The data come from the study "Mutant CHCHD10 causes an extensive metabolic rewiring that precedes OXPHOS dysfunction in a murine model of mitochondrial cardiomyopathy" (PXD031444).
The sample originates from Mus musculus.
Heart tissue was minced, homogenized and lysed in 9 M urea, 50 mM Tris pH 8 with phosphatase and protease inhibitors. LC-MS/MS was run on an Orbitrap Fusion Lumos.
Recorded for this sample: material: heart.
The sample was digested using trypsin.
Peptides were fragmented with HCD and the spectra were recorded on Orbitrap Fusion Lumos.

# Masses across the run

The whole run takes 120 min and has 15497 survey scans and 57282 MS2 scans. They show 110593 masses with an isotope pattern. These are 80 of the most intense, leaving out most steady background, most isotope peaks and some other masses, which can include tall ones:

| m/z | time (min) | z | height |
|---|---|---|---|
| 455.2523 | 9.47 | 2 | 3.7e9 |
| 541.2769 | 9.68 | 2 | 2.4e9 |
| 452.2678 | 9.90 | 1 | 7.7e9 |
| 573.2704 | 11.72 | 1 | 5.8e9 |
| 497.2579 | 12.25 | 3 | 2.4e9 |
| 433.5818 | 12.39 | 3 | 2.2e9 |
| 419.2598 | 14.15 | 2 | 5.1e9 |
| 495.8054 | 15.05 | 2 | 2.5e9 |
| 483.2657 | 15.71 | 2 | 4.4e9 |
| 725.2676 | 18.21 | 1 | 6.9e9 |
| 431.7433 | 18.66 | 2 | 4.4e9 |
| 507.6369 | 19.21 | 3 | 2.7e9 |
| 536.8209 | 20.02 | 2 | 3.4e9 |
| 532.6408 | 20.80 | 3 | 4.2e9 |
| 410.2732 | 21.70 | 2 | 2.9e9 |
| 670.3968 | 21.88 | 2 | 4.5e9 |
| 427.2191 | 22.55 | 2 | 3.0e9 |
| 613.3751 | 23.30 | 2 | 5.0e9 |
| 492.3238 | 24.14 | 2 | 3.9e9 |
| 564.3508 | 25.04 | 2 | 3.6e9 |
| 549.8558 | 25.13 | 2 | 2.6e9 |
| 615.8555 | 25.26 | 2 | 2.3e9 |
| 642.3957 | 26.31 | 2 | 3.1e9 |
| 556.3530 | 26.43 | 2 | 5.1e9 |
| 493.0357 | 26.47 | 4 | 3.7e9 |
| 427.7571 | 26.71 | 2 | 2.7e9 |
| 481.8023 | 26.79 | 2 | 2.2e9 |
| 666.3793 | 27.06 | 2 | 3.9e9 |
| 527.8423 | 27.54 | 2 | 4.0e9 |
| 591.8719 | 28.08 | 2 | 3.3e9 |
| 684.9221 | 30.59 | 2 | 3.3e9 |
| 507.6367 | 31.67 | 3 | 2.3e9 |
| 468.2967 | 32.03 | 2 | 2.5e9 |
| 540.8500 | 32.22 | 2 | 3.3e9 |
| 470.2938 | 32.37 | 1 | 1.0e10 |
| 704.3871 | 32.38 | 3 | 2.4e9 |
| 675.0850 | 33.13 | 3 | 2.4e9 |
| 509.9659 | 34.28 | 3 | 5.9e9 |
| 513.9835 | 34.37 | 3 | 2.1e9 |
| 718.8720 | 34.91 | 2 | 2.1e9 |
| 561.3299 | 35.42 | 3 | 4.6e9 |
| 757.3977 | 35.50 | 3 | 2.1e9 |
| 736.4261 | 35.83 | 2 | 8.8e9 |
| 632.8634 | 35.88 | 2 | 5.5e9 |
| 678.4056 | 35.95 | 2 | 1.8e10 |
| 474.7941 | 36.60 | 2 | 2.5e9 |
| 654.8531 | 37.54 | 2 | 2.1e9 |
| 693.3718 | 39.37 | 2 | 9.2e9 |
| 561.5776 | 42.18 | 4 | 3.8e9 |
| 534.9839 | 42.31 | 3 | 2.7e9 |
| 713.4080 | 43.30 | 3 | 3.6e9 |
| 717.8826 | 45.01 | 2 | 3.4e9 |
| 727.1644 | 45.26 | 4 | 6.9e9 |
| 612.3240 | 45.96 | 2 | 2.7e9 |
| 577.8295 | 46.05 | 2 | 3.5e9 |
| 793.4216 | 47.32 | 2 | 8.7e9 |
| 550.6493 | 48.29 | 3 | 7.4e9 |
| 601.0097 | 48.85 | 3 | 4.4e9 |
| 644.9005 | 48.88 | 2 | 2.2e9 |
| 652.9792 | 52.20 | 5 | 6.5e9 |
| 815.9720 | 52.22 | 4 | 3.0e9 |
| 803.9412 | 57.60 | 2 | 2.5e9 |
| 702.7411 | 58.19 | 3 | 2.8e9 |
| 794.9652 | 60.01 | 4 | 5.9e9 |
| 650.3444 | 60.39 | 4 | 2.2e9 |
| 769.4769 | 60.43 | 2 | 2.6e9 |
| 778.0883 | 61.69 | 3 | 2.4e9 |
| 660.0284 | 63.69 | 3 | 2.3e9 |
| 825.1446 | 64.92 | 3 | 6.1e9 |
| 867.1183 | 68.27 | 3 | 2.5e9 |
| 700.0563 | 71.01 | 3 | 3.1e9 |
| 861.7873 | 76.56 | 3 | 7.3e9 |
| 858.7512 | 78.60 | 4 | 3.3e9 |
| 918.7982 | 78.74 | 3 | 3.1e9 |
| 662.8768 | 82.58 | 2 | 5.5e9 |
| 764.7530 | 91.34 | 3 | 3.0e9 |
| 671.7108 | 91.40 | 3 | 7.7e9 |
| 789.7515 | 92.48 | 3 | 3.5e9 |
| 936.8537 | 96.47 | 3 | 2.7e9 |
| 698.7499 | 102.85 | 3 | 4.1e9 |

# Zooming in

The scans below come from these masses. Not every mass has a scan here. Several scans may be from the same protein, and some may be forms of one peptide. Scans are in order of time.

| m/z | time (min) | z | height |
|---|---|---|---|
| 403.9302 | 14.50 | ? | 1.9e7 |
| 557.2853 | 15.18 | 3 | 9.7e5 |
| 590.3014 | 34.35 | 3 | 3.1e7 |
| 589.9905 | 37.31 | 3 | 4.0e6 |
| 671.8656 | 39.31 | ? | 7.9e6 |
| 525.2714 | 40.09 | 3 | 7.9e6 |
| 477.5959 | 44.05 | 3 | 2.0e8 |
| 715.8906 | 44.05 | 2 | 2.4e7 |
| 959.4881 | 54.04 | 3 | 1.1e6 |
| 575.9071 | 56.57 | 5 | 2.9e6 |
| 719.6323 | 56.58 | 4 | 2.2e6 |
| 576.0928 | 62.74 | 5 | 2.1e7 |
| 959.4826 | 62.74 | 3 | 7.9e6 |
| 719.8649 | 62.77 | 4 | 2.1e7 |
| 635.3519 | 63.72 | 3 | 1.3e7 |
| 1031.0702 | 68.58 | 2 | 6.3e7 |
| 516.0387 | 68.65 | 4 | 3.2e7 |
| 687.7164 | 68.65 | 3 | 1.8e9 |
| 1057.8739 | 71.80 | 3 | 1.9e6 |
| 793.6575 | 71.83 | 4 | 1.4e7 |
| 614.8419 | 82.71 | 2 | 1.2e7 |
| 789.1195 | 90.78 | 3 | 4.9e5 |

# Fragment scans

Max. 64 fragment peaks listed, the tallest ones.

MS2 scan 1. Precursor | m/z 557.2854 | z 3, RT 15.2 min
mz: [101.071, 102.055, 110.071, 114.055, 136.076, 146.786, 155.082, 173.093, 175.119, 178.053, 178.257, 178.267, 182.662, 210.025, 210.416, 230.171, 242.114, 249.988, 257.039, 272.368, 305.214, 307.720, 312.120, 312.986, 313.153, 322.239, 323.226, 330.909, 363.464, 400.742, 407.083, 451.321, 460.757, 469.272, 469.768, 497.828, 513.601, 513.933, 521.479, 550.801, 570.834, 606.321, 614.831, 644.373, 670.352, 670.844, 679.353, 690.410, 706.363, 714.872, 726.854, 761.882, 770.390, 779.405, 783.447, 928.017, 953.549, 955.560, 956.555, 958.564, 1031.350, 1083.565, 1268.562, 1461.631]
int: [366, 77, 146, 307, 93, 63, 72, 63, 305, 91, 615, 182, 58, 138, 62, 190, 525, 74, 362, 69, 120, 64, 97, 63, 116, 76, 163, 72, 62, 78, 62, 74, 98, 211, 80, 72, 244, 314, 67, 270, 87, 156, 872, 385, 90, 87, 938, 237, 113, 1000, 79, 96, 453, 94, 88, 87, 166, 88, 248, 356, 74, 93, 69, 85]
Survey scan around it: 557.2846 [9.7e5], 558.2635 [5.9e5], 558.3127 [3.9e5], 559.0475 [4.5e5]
Assigned peaks:
175.12  y1 +R
644.37  y6
400.74  y7²⁺ +R
469.27  y8²⁺ +H
550.80  y9²⁺ +Y
614.83  y11²⁺ +GA
679.35  y12²⁺ +E
714.87  y13²⁺ +A
114.06  b1 +(+42.01)-A
242.11  b2 +Q
313.15  b3 +A
783.45  y7-NH3
460.76  y8-NH3²⁺
1083.57  y9-NH3
606.32  y11-NH3²⁺
670.35  y12-H2O²⁺
670.84  y12-NH3²⁺
706.36  y13-NH3²⁺
770.39  y14-NH3²⁺
155.08  internal AT-H2O
173.09  internal AT
101.07  Imm-Q
102.06  Imm-E
110.07  Imm-H
136.08  Imm-Y
Assignment: (+42.01)-AQAEGAYHRPLATSR
Certainty: 0.99
Not ruled out: nothing close
Source protein: Vesicle transport protein USE1 (Use1, Q9CQ56)

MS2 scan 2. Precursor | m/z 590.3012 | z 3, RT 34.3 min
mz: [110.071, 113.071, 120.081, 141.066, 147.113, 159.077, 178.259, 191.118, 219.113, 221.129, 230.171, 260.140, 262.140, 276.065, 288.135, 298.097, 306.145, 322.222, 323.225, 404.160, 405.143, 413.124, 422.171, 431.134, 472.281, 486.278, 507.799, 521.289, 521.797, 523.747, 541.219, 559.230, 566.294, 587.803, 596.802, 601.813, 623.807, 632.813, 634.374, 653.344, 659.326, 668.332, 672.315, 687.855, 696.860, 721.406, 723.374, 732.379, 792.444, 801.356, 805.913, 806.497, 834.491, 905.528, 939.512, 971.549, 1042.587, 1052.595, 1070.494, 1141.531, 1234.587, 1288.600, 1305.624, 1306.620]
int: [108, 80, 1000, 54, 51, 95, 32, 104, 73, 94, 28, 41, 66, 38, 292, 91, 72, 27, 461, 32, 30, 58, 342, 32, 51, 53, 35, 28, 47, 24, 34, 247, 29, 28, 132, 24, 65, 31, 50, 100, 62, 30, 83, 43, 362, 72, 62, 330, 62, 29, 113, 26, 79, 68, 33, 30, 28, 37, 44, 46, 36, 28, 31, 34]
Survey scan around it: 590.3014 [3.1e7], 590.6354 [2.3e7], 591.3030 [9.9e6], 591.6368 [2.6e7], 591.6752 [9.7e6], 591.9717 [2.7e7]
Assigned peaks:
596.80  y7²⁺
653.34  y8²⁺ +L
696.86  y9²⁺ +S
732.38  y10²⁺ +A
805.91  y11²⁺ +F
159.08  b2 +GT
306.15  b3 +F
587.80  y7-H2O²⁺
687.86  y9-H2O²⁺
723.37  y10-H2O²⁺
141.07  b2-H2O
288.14  b3-H2O
191.12  internal FA-CO
219.11  internal FA
276.07  internal C(+57.02)D
298.10  internal HC(+57.02)
413.12  internal HC(+57.02)D
110.07  Imm-H
120.08  Imm-F
Assignment: GTFASLSELHC(+57.02)DK(+304.21)
Certainty: 0.80
Not ruled out: nothing close
Source protein: Hemoglobin subunit beta-1 (Hbb-b1, P02088) (or a close relative), if the peptide is right

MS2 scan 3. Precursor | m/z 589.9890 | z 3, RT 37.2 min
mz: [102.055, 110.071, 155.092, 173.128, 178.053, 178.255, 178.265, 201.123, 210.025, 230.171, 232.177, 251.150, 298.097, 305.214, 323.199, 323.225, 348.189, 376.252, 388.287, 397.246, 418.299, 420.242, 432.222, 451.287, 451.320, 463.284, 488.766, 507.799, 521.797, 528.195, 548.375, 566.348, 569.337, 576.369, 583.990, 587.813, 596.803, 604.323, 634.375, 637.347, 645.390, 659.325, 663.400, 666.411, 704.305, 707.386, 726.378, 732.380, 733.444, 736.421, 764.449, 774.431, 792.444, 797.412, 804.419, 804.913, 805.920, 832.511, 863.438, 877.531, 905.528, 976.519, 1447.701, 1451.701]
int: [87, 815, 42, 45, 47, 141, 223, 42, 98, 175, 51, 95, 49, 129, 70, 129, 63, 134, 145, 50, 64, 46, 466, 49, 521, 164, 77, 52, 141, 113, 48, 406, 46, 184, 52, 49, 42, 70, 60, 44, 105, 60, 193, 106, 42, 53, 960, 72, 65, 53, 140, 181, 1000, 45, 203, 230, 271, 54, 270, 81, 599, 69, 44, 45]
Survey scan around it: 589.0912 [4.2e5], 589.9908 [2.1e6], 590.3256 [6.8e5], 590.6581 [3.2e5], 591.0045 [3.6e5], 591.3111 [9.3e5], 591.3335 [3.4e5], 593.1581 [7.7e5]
Assigned peaks:
451.32  y1 +K(+304.21)
566.35  y2 +D
726.38  y3 +C(+57.02)
863.44  y4 +H
432.22  y4²⁺
976.52  y5 +L
488.77  y5²⁺
596.80  y7²⁺ +SE
376.25  b1 +(+304.21)-A
463.28  b2 +S
576.37  b3 +L
663.40  b4 +S
792.44  b5 +E
905.53  b6 +L
521.80  b7²⁺ +H
659.33  b9²⁺ +C(+57.02)D
645.39  b4-H2O
774.43  b5-H2O
548.38  a3
764.45  a5
877.53  a6
583.99  precursor-H2O³⁺
173.13  internal SL-CO
201.12  internal SL
251.15  internal LH
298.10  internal HC(+57.02)
102.06  Imm-E
110.07  Imm-H
305.21  cleaved tag
Assignment: (+304.21)-ASLSELHC(+57.02)DK(+304.21)
Certainty: 0.99
Not ruled out: nothing close
Source protein: Hemoglobin subunit beta-1 (Hbb-b1, P02088) (or a close relative)

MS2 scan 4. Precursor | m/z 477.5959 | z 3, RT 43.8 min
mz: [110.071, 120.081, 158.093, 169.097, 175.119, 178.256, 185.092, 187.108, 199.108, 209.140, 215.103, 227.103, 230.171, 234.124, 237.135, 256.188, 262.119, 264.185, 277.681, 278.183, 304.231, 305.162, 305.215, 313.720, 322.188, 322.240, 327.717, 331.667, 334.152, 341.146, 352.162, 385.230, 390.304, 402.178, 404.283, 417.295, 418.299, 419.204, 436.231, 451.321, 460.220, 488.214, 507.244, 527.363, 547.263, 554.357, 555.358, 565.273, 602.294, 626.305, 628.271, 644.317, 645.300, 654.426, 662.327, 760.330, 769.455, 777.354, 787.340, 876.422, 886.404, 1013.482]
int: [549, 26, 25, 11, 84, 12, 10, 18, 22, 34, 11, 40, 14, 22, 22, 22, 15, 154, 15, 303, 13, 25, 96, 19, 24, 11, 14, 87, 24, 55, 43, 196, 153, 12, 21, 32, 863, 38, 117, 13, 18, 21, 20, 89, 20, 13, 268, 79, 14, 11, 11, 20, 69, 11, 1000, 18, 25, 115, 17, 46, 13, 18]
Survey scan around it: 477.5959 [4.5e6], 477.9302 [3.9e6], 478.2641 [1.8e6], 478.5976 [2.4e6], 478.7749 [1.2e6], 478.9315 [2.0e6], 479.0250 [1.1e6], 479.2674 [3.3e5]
Assigned peaks:
175.12  y1 +R
322.19  y2 +F
436.23  y3 +N
565.27  y4 +E
662.33  y5 +P
331.67  y5²⁺
777.35  y6 +D
876.42  y7 +V
1013.48  y8 +H
507.24  y8²⁺
418.30  b1 +(+304.21)-L
555.36  b2 +H
278.18  b2²⁺
654.43  b3 +V
327.72  b3²⁺
769.46  b4 +D
385.23  b4²⁺
158.09  y1-NH3
305.16  y2-NH3
419.20  y3-NH3
547.26  y4-H2O
644.32  y5-H2O
645.30  y5-NH3
760.33  y6-NH3
390.30  a1
527.36  a2
187.11  internal VD-CO
199.11  internal PE-CO
209.14  internal HV-CO
215.10  internal VD
227.10  internal PE
234.12  internal NF-CO
237.14  internal HV
262.12  internal NF
341.15  internal PEN
352.16  internal HVD
488.21  internal PENF
110.07  Imm-H
120.08  Imm-F
305.22  cleaved tag
Assignment: (+304.21)-LHVDPENFR
Certainty: 0.99
Not ruled out: nothing close
Source protein: Hemoglobin subunit beta-1 (Hbb-b1, P02088) (or a close relative)

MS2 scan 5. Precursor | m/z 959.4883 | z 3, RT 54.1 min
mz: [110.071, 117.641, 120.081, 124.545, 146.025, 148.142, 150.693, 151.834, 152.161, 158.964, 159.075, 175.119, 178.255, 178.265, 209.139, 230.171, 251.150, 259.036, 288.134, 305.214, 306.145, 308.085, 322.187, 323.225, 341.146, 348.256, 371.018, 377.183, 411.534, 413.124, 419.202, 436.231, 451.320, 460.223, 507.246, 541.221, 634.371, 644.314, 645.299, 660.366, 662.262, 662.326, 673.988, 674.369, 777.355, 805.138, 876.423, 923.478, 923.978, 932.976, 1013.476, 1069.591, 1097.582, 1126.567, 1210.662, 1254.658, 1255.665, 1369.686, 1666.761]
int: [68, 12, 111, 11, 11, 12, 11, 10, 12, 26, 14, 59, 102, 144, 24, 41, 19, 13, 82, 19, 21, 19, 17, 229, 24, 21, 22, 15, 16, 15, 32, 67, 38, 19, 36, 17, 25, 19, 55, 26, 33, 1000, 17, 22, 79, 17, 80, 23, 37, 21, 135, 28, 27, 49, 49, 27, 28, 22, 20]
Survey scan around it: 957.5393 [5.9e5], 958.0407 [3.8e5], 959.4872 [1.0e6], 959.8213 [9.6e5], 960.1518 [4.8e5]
Compared with scan 4, the neutral mass is about 1445.68 Da heavier. Shared peaks include scan 4's y1, y2, y3, y5, y6, y7, y8 and y8²⁺.
Assigned peaks:
175.12  y1 +R
322.19  y2 +F
436.23  y3 +N
662.33  y5 +PE
777.36  y6 +D
876.42  y7 +V
1013.48  y8 +H
507.25  y8²⁺
1126.57  y9 +L
159.08  b2 +GT
306.15  b3 +F
377.18  b4 +A
419.20  y3-NH3
644.31  y5-H2O
645.30  y5-NH3
288.13  b3-H2O
923.48  b14-H2O²⁺
923.98  b14-NH3²⁺
251.15  internal LH
341.15  internal PEN
413.12  internal HC(+57.02)D
110.07  Imm-H
120.08  Imm-F
305.21  cleaved tag
Assignment: GTFASLSELHC(+57.02)DK(+304.21)LHVDPENFR
Certainty: 0.99
Not ruled out: nothing close
Source protein: Hemoglobin subunit beta-1 (Hbb-b1, P02088) (or a close relative)

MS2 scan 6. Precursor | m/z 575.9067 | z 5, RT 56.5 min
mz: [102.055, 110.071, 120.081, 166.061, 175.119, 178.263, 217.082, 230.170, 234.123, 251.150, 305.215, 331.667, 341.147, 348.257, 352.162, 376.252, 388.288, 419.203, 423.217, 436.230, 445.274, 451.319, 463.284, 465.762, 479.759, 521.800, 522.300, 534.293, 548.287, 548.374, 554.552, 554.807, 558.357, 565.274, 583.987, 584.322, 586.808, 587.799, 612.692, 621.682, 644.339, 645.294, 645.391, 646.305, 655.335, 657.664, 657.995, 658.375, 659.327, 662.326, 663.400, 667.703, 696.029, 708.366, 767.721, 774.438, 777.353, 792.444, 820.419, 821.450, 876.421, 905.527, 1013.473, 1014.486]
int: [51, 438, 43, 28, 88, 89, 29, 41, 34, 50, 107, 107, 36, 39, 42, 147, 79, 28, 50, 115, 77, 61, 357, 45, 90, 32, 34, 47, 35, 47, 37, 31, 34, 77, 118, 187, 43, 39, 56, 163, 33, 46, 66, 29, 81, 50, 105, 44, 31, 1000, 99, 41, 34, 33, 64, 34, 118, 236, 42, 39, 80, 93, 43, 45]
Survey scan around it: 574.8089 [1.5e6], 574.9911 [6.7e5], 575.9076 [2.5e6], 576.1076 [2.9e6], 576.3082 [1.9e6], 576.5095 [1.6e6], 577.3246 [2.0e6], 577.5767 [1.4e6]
Against scan 5, the neutral mass is about 0.95 Da lighter. Shared peaks include that scan's y1, y3, y5, y6, y7 and y8.
Assigned peaks:
175.12  y1 +R
436.23  y3 +NF
565.27  y4 +E
662.33  y5 +P
331.67  y5²⁺
777.35  y6 +D
876.42  y7 +V
1013.47  y8 +H
657.66  y13³⁺
376.25  b1 +(+304.21)-A
463.28  b2 +S
663.40  b4 +LS
792.44  b5 +E
905.53  b6 +L
521.80  b7²⁺ +H
659.33  b9²⁺ +C(+57.02)D
583.99  b10³⁺ +K(+304.21)
621.68  b11³⁺ +L
419.20  y3-NH3
645.29  y5-NH3
445.27  b2-H2O
558.36  b3-H2O
645.39  b4-H2O
774.44  b5-H2O
348.26  a1
548.37  a3
217.08  internal SE
251.15  internal LH
341.15  internal PEN
352.16  internal HVD
708.37  internal C(+57.02)DK(+304.21)
821.45  internal C(+57.02)DK(+304.21)L
102.06  Imm-E
110.07  Imm-H
120.08  Imm-F
305.22  cleaved tag
522.30  b7²⁺ isotope
584.32  b10³⁺ isotope
658.00  y13³⁺ isotope
1014.49  y8 isotope
Assignment: (+304.21)-ASLSELHC(+57.02)DK(+304.21)LHVDPENFR
Certainty: 0.99
Not ruled out: nothing close
Source protein: Hemoglobin subunit beta-1 (Hbb-b1, P02088) (or a close relative)

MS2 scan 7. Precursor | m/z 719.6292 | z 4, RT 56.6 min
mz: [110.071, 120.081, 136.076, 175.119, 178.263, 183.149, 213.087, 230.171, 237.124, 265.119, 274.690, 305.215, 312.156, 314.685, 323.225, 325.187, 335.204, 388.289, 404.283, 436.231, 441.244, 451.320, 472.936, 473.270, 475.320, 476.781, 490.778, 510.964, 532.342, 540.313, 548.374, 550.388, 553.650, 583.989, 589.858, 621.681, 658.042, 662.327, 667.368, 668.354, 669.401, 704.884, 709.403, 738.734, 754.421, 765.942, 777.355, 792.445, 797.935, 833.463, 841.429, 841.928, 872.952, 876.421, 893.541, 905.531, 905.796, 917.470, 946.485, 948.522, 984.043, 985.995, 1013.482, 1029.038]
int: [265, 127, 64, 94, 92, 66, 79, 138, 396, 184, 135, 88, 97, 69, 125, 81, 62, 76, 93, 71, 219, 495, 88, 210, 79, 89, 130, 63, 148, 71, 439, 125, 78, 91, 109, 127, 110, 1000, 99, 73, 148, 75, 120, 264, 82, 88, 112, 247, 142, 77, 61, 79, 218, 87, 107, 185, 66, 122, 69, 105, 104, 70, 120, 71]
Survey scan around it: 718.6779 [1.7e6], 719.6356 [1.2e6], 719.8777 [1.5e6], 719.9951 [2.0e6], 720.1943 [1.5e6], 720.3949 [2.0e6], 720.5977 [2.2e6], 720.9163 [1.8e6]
The same neutral mass as scan 6, at another charge and at about the same time. The peaks in common include that scan's b10³⁺, b11³⁺, y1, y3, y5, y6, y7 and y8.
Assigned peaks:
175.12  y1 +R
436.23  y3 +NF
662.33  y5 +PE
777.36  y6 +D
876.42  y7 +V
1013.48  y8 +H
917.47  y12²⁺
986.00  y13²⁺ +H
792.45  b5
905.53  b6 +L
583.99  b10³⁺
621.68  b11³⁺ +L
667.37  b12³⁺ +H
738.73  b14³⁺ +VD
548.37  a3
312.16  internal VDP
110.07  Imm-H
120.08  Imm-F
305.22  cleaved tag
Assignment: (+304.21)-ASLSELHC(+57.02)DK(+304.21)LHVDPENFR
Certainty: 0.99
Not ruled out: nothing close
Source protein: Hemoglobin subunit beta-1 (Hbb-b1, P02088) (or a close relative)

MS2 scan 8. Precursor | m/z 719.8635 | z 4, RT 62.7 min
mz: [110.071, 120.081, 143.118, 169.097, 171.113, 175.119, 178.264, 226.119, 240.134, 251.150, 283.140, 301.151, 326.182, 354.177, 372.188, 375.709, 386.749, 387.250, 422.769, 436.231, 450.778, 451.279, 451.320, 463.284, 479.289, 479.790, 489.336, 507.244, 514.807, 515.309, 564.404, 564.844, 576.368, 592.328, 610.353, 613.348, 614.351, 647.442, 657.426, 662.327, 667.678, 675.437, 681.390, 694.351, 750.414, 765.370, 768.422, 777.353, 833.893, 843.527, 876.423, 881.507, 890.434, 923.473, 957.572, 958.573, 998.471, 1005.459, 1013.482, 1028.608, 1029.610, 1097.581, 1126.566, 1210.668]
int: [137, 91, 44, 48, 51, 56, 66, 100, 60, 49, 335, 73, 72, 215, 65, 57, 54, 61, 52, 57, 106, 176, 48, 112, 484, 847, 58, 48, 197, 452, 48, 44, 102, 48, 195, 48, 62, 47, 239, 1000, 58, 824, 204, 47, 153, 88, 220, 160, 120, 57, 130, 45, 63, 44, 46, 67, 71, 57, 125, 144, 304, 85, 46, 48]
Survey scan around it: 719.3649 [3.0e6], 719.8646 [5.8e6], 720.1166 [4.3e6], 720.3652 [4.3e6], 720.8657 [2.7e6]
Same neutral mass as scan 5, at another charge, but 9 min later. Shared peaks include scan 5's y1, y3, y5, y6, y7, y8, y8²⁺ and y9.
Assigned peaks:
175.12  y1 +R
436.23  y3 +NF
283.14  y4²⁺ +E
662.33  y5 +P
777.35  y6 +D
876.42  y7 +V
1013.48  y8 +H
507.24  y8²⁺
1126.57  y9 +L
667.68  b15³⁺
923.47  b14-H2O²⁺
110.07  Imm-H
120.08  Imm-F
Assignment: GTFASLSELHC(+57.02)DK(+304.21)LHVDPENFR
Certainty: 0.90
Not ruled out: nothing close
Source protein: Hemoglobin subunit beta-1 (Hbb-b1, P02088) (or a close relative)

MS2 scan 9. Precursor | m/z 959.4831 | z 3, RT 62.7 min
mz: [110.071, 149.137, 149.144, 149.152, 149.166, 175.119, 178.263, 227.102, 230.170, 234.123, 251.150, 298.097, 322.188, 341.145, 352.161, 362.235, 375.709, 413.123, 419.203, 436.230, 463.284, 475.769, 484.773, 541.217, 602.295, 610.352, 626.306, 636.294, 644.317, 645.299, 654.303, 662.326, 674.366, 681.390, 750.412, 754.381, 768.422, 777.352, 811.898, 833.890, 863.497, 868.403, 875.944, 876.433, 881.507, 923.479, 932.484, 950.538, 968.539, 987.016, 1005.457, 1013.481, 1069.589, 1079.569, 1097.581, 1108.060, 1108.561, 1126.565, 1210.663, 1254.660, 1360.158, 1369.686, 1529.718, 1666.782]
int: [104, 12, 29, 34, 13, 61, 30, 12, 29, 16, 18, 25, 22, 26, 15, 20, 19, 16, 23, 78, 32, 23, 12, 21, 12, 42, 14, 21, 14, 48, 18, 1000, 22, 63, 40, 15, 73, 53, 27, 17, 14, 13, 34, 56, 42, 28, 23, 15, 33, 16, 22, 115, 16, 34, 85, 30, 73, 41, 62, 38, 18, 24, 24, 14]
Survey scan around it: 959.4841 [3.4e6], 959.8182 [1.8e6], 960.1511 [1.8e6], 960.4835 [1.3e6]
Same neutral mass as scan 8, in a different charge state and at about the same time. The peaks in common include scan 8's y1, y3, y5, y6, y8 and y9.
Assigned peaks:
175.12  y1 +R
322.19  y2 +F
436.23  y3 +N
662.33  y5 +PE
777.35  y6 +D
1013.48  y8 +HV
1126.57  y9 +L
875.94  b13²⁺
932.48  b14²⁺ +L
1108.06  b17²⁺ +HVD
419.20  y3-NH3
644.32  y5-H2O
645.30  y5-NH3
1108.56  y9-H2O
923.48  b14-H2O²⁺
227.10  internal PE
251.15  internal LH
298.10  internal HC(+57.02)
341.15  internal PEN
352.16  internal HVD
413.12  internal HC(+57.02)D
110.07  Imm-H
Assignment: GTFASLSELHC(+57.02)DK(+304.21)LHVDPENFR
Certainty: 0.90
Not ruled out: nothing close
Source protein: Hemoglobin subunit beta-1 (Hbb-b1, P02088) (or a close relative)

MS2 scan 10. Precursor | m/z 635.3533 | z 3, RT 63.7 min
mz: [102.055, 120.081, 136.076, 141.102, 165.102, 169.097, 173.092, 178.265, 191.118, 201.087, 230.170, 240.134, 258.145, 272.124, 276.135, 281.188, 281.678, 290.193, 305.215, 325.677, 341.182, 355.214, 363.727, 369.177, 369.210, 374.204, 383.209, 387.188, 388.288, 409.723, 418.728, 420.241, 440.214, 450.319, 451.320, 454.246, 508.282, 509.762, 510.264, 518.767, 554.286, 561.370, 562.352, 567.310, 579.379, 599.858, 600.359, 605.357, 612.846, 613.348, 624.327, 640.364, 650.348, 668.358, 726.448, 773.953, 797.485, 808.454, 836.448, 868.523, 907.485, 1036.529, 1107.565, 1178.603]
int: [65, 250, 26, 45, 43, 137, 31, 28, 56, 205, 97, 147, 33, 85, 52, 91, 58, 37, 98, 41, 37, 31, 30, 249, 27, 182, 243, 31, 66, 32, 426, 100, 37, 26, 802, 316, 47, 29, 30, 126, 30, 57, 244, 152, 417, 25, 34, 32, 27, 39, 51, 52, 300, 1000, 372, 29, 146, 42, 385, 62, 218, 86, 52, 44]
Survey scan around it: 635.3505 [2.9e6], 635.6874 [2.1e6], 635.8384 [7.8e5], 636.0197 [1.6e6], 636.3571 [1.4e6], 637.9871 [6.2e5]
Assigned peaks:
451.32  y1 +K(+304.21)
579.38  y2 +Q
290.19  y2²⁺
726.45  y3 +F
363.73  y3²⁺
797.49  y4 +A
868.52  y5 +A
420.24  b1 +(+304.21)-D
567.31  b2 +F
668.36  b3 +T
836.45  b5 +PA
907.49  b6 +A
1036.53  b7 +Q(+0.98)
1107.57  b8 +A
1178.60  b9 +A
561.37  y2-H2O
562.35  y2-NH3
281.68  y2-NH3²⁺
355.21  y3-NH3²⁺
650.35  b3-H2O
640.36  a3
808.45  a5
141.10  internal PA-CO
169.10  internal PA
173.09  internal AQ(+0.98)-CO
201.09  internal AQ(+0.98)
240.13  internal PAA
272.12  internal AAQ(+0.98)
276.14  internal FQ
341.18  internal TPAA
369.18  internal PAAQ(+0.98)
440.21  internal PAAQ(+0.98)A
120.08  Imm-F
305.22  cleaved tag
Assignment: (+304.21)-DFTPAAQ(+0.98)AAFQK(+304.21)
Certainty: 0.99
Not ruled out: nothing close
Source protein: Hemoglobin subunit beta-1 (Hbb-b1, P02088) (or a close relative)

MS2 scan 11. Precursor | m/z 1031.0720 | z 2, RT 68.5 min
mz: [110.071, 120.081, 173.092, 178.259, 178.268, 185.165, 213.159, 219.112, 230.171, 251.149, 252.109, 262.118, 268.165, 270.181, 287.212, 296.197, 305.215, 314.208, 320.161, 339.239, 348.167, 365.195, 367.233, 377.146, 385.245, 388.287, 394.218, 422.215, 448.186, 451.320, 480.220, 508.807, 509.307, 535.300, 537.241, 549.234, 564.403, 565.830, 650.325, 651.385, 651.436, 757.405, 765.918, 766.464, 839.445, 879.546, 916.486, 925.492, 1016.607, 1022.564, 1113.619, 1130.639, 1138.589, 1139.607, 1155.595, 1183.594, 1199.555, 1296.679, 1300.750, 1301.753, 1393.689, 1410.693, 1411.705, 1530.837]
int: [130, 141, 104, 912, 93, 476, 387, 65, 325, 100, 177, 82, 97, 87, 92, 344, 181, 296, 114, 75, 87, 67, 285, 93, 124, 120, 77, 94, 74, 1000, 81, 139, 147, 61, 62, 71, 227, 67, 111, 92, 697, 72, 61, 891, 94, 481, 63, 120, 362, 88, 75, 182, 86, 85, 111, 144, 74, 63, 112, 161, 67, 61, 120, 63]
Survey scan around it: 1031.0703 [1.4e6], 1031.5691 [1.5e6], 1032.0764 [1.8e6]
Assigned peaks:
451.32  y1 +K(+304.21)
564.40  y2 +L
651.44  y3 +S
766.46  y4 +D
879.55  y5 +L
1016.61  y6 +H
1130.64  y7 +N
1300.75  y9 +GL
213.16  b2 +VI
314.21  b3 +T
385.25  b4 +A
1410.69  b13
1113.62  y7-NH3
916.49  y14-NH3²⁺
296.20  b3-H2O
367.23  b4-H2O
185.17  a2
1022.56  precursor-NH3²⁺
173.09  internal TA
219.11  internal AF
251.15  internal HL
252.11  internal NH
262.12  internal FN
320.16  internal TAF
365.20  internal LNH
377.15  internal FND
422.22  internal GLNH
448.19  internal AFND
480.22  internal NHLD
110.07  Imm-H
120.08  Imm-F
305.22  cleaved tag
1301.75  y9 isotope
Assignment: VITAFNDGLNHLDSLK(+304.21)
Certainty: 0.99
Not ruled out: nothing close
Source protein: Hemoglobin subunit beta-1 (Hbb-b1, P02088) (or a close relative)

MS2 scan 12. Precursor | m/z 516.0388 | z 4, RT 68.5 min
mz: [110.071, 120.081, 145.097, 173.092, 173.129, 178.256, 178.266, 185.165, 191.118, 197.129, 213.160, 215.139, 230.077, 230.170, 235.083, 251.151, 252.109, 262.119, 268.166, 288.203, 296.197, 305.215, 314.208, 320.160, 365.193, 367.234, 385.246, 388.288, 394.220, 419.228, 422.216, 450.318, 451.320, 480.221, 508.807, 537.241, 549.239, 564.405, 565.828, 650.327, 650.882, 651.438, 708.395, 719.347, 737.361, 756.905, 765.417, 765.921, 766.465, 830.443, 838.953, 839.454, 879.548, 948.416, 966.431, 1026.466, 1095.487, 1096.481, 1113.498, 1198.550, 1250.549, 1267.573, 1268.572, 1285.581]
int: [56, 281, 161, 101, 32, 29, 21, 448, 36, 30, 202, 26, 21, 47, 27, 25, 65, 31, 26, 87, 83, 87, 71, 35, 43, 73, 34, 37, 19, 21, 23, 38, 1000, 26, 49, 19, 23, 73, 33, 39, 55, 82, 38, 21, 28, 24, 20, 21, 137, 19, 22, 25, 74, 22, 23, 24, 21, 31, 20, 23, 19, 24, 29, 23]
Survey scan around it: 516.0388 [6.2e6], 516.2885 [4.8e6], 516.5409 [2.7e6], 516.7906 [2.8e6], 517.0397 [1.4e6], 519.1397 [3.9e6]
Same neutral mass as scan 11, in a different charge state and at about the same time. Shared peaks include that scan's b2, b3, b4, y1, y2, y3, y4 and y5.
Assigned peaks:
451.32  y1 +K(+304.21)
564.41  y2 +L
651.44  y3 +S
766.47  y4 +D
879.55  y5 +L
508.81  y6²⁺ +H
565.83  y7²⁺ +N
650.88  y9²⁺ +GL
708.40  y10²⁺ +D
765.42  y11²⁺ +N
838.95  y12²⁺ +F
213.16  b2 +VI
314.21  b3 +T
385.25  b4 +A
756.91  y11-NH3²⁺
830.44  y12-NH3²⁺
296.20  b3-H2O
367.23  b4-H2O
185.17  a2
145.10  internal TA-CO
173.09  internal TA
197.13  internal IT-H2O
215.14  internal IT
230.08  internal ND
251.15  internal HL
252.11  internal NH
262.12  internal FN
320.16  internal TAF
365.19  internal LNH
422.22  internal GLNH
480.22  internal NHLD
110.07  Imm-H
120.08  Imm-F
305.22  cleaved tag
765.92  y11²⁺ isotope
839.45  y12²⁺ isotope
Assignment: VITAFNDGLNHLDSLK(+304.21)
Certainty: 0.99
Not ruled out: nothing close
Source protein: Hemoglobin subunit beta-1 (Hbb-b1, P02088) (or a close relative)

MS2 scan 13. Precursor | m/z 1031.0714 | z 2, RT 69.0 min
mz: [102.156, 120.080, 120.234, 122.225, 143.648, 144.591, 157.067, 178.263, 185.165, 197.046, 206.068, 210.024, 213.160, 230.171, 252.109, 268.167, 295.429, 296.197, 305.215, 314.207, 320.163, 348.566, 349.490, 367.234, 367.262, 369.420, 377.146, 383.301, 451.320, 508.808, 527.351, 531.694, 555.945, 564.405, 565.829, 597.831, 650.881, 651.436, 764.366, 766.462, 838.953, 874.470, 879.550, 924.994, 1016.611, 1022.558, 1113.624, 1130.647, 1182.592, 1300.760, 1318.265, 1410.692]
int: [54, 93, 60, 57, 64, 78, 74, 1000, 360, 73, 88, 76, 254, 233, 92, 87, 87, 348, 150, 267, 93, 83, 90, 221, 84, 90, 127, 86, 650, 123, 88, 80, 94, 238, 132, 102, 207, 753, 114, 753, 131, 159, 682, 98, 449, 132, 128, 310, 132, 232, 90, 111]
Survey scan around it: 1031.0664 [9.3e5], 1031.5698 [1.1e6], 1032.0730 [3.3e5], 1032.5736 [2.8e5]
The same precursor as scan 11. Recurring here: scan 11's y1, y2, y3, y4, y5, y6, y7 and y9.
Assigned peaks:
451.32  y1 +K(+304.21)
564.41  y2 +L
651.44  y3 +S
766.46  y4 +D
879.55  y5 +L
1016.61  y6 +H
1130.65  y7 +N
1300.76  y9 +GL
650.88  y9²⁺
838.95  y12²⁺ +FND
874.47  y13²⁺ +A
924.99  y14²⁺ +T
213.16  b2 +VI
314.21  b3 +T
1182.59  b11
1410.69  b13 +LD
1113.62  y7-NH3
296.20  b3-H2O
367.23  b4-H2O
185.17  a2
1022.56  precursor-NH3²⁺
252.11  internal NH
320.16  internal TAF
377.15  internal FND
120.08  Imm-F
305.22  cleaved tag
Assignment: VITAFNDGLNHLDSLK(+304.21)
Certainty: 0.99
Not ruled out: nothing close
Source protein: Hemoglobin subunit beta-1 (Hbb-b1, P02088) (or a close relative)

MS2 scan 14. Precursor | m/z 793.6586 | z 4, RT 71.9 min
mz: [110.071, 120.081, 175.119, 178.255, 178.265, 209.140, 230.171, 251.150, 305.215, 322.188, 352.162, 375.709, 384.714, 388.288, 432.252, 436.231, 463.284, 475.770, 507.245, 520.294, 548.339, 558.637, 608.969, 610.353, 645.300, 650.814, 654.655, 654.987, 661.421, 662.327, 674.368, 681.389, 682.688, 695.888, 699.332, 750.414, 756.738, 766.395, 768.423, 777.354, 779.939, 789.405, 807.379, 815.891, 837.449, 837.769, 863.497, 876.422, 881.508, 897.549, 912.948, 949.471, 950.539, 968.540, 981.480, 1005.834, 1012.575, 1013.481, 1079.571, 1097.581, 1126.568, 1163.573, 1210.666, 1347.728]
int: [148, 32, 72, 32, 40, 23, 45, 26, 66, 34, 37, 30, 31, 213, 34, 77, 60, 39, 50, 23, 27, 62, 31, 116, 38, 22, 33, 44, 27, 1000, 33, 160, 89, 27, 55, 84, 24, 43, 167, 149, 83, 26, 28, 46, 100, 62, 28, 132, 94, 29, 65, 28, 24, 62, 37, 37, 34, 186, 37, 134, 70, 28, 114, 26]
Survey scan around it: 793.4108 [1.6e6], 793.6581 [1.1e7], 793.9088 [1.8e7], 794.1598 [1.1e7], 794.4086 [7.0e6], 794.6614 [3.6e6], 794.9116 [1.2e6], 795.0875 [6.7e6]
Against scan 5, this peptide measures about 295.16 Da heavier. The peaks in common include that scan's y2, y3, y5, y6, y7, y8, y8²⁺ and y9.
Assigned peaks:
175.12  y1 +R
322.19  y2 +F
436.23  y3 +N
662.33  y5 +PE
777.35  y6 +D
876.42  y7 +V
1013.48  y8 +H
507.25  y8²⁺
1126.57  y9 +L
779.94  y10²⁺ +K(+304.21)
520.29  y10³⁺
837.45  y11²⁺ +D
558.64  y11³⁺
912.95  y12²⁺ +C(+47.98)
608.97  y12³⁺
981.48  y13²⁺ +H
654.66  y13³⁺
463.28  b2 +(+304.21)-GT
610.35  b3 +F
681.39  b4 +A
768.42  b5 +S
881.51  b6 +L
968.54  b7 +S
1097.58  b8 +E
1210.67  b9 +L
1347.73  b10 +H
674.37  b10²⁺
807.38  b12²⁺ +C(+47.98)D
682.69  b13³⁺ +K(+304.21)
645.30  y5-NH3
750.41  b5-H2O
863.50  b6-H2O
1079.57  b8-H2O
789.41  precursor-NH3⁴⁺
251.15  internal LH
352.16  internal HVD
548.34  internal DK(+304.21)
661.42  internal DK(+304.21)L
699.33  internal C(+47.98)DK(+304.21)
110.07  Imm-H
120.08  Imm-F
305.22  cleaved tag
654.99  y13³⁺ isotope
Assignment: (+304.21)-GTFASLSELHC(+47.98)DK(+304.21)LHVDPENFR
Certainty: 0.90
Not ruled out: nothing close
Source protein: Hemoglobin subunit beta-1 (Hbb-b1, P02088) (or a close relative)

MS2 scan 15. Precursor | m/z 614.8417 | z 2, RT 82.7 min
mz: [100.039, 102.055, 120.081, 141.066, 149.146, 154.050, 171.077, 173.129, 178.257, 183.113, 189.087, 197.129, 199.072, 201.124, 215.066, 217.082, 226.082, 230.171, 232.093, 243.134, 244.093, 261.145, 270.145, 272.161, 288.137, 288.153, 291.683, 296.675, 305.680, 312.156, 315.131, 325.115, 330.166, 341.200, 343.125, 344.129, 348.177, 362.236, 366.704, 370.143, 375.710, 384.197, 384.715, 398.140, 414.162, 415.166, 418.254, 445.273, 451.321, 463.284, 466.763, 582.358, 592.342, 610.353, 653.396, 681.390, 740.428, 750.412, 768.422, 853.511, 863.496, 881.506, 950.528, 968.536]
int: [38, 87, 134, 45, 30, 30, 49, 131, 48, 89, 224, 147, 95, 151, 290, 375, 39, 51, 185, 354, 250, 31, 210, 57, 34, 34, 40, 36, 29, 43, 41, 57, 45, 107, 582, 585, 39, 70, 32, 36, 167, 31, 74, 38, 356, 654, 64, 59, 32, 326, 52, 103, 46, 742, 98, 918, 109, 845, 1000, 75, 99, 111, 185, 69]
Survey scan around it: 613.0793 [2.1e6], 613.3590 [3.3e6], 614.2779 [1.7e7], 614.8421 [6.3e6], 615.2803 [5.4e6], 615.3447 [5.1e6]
Compared with scan 14, this peptide measures about 1942.94 Da lighter. The peaks in common include scan 14's b2, b3, b4, b5, b6 and b7.
Assigned peaks:
261.15  y2 +EL
348.18  y3 +S
362.24  b1 +(+304.21)-G
463.28  b2 +T
610.35  b3 +F
681.39  b4 +A
768.42  b5 +S
881.51  b6 +L
968.54  b7 +S
243.13  y2-H2O
330.17  y3-H2O
445.27  b2-H2O
592.34  b3-H2O
750.41  b5-H2O
863.50  b6-H2O
950.53  b7-H2O
582.36  a3
653.40  a4
740.43  a5
853.51  a6
173.13  internal SL-CO
183.11  internal SL-H2O
189.09  internal SE-CO
199.07  internal SE-H2O
201.12  internal SL
217.08  internal SE
270.15  internal SLS-H2O
272.16  internal ASL
288.15  internal SLS
102.06  Imm-E
120.08  Imm-F
Assignment: (+304.21)-GTFASLSEL
Certainty: 0.99
Not ruled out: nothing close
Source protein: Hemoglobin subunit beta-1 (Hbb-b1, P02088) (or a close relative)

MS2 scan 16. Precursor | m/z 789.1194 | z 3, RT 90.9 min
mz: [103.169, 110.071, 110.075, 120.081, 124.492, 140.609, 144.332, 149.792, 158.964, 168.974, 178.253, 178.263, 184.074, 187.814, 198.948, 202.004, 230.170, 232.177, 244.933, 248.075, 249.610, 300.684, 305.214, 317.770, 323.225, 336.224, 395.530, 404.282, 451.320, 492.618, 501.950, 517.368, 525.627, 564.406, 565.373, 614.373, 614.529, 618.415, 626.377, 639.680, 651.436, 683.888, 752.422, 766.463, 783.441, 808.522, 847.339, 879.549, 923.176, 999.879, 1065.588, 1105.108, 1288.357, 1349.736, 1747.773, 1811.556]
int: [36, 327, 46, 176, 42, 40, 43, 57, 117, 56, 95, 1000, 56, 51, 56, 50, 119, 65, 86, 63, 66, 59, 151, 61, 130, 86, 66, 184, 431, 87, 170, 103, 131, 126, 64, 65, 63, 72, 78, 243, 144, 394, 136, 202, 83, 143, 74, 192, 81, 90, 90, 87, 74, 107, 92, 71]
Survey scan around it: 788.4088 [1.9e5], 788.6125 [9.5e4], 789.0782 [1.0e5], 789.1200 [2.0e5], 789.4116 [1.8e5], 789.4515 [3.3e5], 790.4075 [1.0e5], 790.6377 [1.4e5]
Relative to scan 11, this peptide measures about 304.21 Da heavier. Recurring here: that scan's y1, y2, y3, y4 and y5. Shifted by that mass: that scan's b2 to 517.37, b3 to 618.42.
Assigned peaks:
451.32  y1 +K(+304.21)
564.41  y2 +L
651.44  y3 +S
766.46  y4 +D
879.55  y5 +L
404.28  b1 +(+304.21)-V
517.37  b2 +I
618.42  b3 +T
1065.59  b7
1349.74  b10 +GLN
783.44  precursor-NH3³⁺
110.07  Imm-H
120.08  Imm-F
305.21  cleaved tag
Assignment: (+304.21)-VITAFNDGLNHLDSLK(+304.21)
Certainty: 0.99
Not ruled out: nothing close
Source protein: Hemoglobin subunit beta-1 (Hbb-b1, P02088) (or a close relative)

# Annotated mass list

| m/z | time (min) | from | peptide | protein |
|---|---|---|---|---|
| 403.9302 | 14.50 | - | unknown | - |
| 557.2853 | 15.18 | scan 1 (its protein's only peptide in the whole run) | (+42.01)-AQAEGAYHRPLATSR | Use1 (rests on one peptide) |
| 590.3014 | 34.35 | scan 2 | GTFASLSELHC(+57.02)DK(+304.21) (uncertain) | Hbb-b1 (or a close relative), if the peptide is right |
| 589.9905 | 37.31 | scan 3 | (+304.21)-ASLSELHC(+57.02)DK(+304.21) | Hbb-b1 (or a close relative) |
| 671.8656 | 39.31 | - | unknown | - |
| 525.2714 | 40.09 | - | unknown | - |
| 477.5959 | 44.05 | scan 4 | (+304.21)-LHVDPENFR | Hbb-b1 (or a close relative) |
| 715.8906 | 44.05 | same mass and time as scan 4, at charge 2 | (+304.21)-LHVDPENFR | Hbb-b1 (or a close relative) |
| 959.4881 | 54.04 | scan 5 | GTFASLSELHC(+57.02)DK(+304.21)LHVDPENFR | Hbb-b1 (or a close relative) |
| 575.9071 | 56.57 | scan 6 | (+304.21)-ASLSELHC(+57.02)DK(+304.21)LHVDPENFR | Hbb-b1 (or a close relative) |
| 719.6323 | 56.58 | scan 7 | (+304.21)-ASLSELHC(+57.02)DK(+304.21)LHVDPENFR | Hbb-b1 (or a close relative) |
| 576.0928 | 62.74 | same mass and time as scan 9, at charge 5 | GTFASLSELHC(+57.02)DK(+304.21)LHVDPENFR | Hbb-b1 (or a close relative) |
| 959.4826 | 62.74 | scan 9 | GTFASLSELHC(+57.02)DK(+304.21)LHVDPENFR | Hbb-b1 (or a close relative) |
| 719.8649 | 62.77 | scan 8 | GTFASLSELHC(+57.02)DK(+304.21)LHVDPENFR | Hbb-b1 (or a close relative) |
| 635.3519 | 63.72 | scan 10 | (+304.21)-DFTPAAQ(+0.98)AAFQK(+304.21) | Hbb-b1 (or a close relative) |
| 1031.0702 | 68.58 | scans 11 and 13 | VITAFNDGLNHLDSLK(+304.21) | Hbb-b1 (or a close relative) |
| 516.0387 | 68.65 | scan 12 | VITAFNDGLNHLDSLK(+304.21) | Hbb-b1 (or a close relative) |
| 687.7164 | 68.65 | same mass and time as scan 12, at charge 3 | VITAFNDGLNHLDSLK(+304.21) | Hbb-b1 (or a close relative) |
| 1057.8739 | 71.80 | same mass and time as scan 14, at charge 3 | (+304.21)-GTFASLSELHC(+47.98)DK(+304.21)LHVDPENFR | Hbb-b1 (or a close relative) |
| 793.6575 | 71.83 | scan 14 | (+304.21)-GTFASLSELHC(+47.98)DK(+304.21)LHVDPENFR | Hbb-b1 (or a close relative) |
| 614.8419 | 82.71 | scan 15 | (+304.21)-GTFASLSEL | Hbb-b1 (or a close relative) |
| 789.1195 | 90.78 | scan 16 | (+304.21)-VITAFNDGLNHLDSLK(+304.21) | Hbb-b1 (or a close relative) |

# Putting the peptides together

- Scans 3, 4, 5, 6, 7, 8, 9, 10, 11, 12, 13, 14, 15 and 16: 7 peptides of Hemoglobin subunit beta-1 (Hbb-b1, P02088). These scans cover residues 68-105 and 122-133 of its 147 residues. 6 of the peptides could also come from a close relative. Scan 2 may belong here too.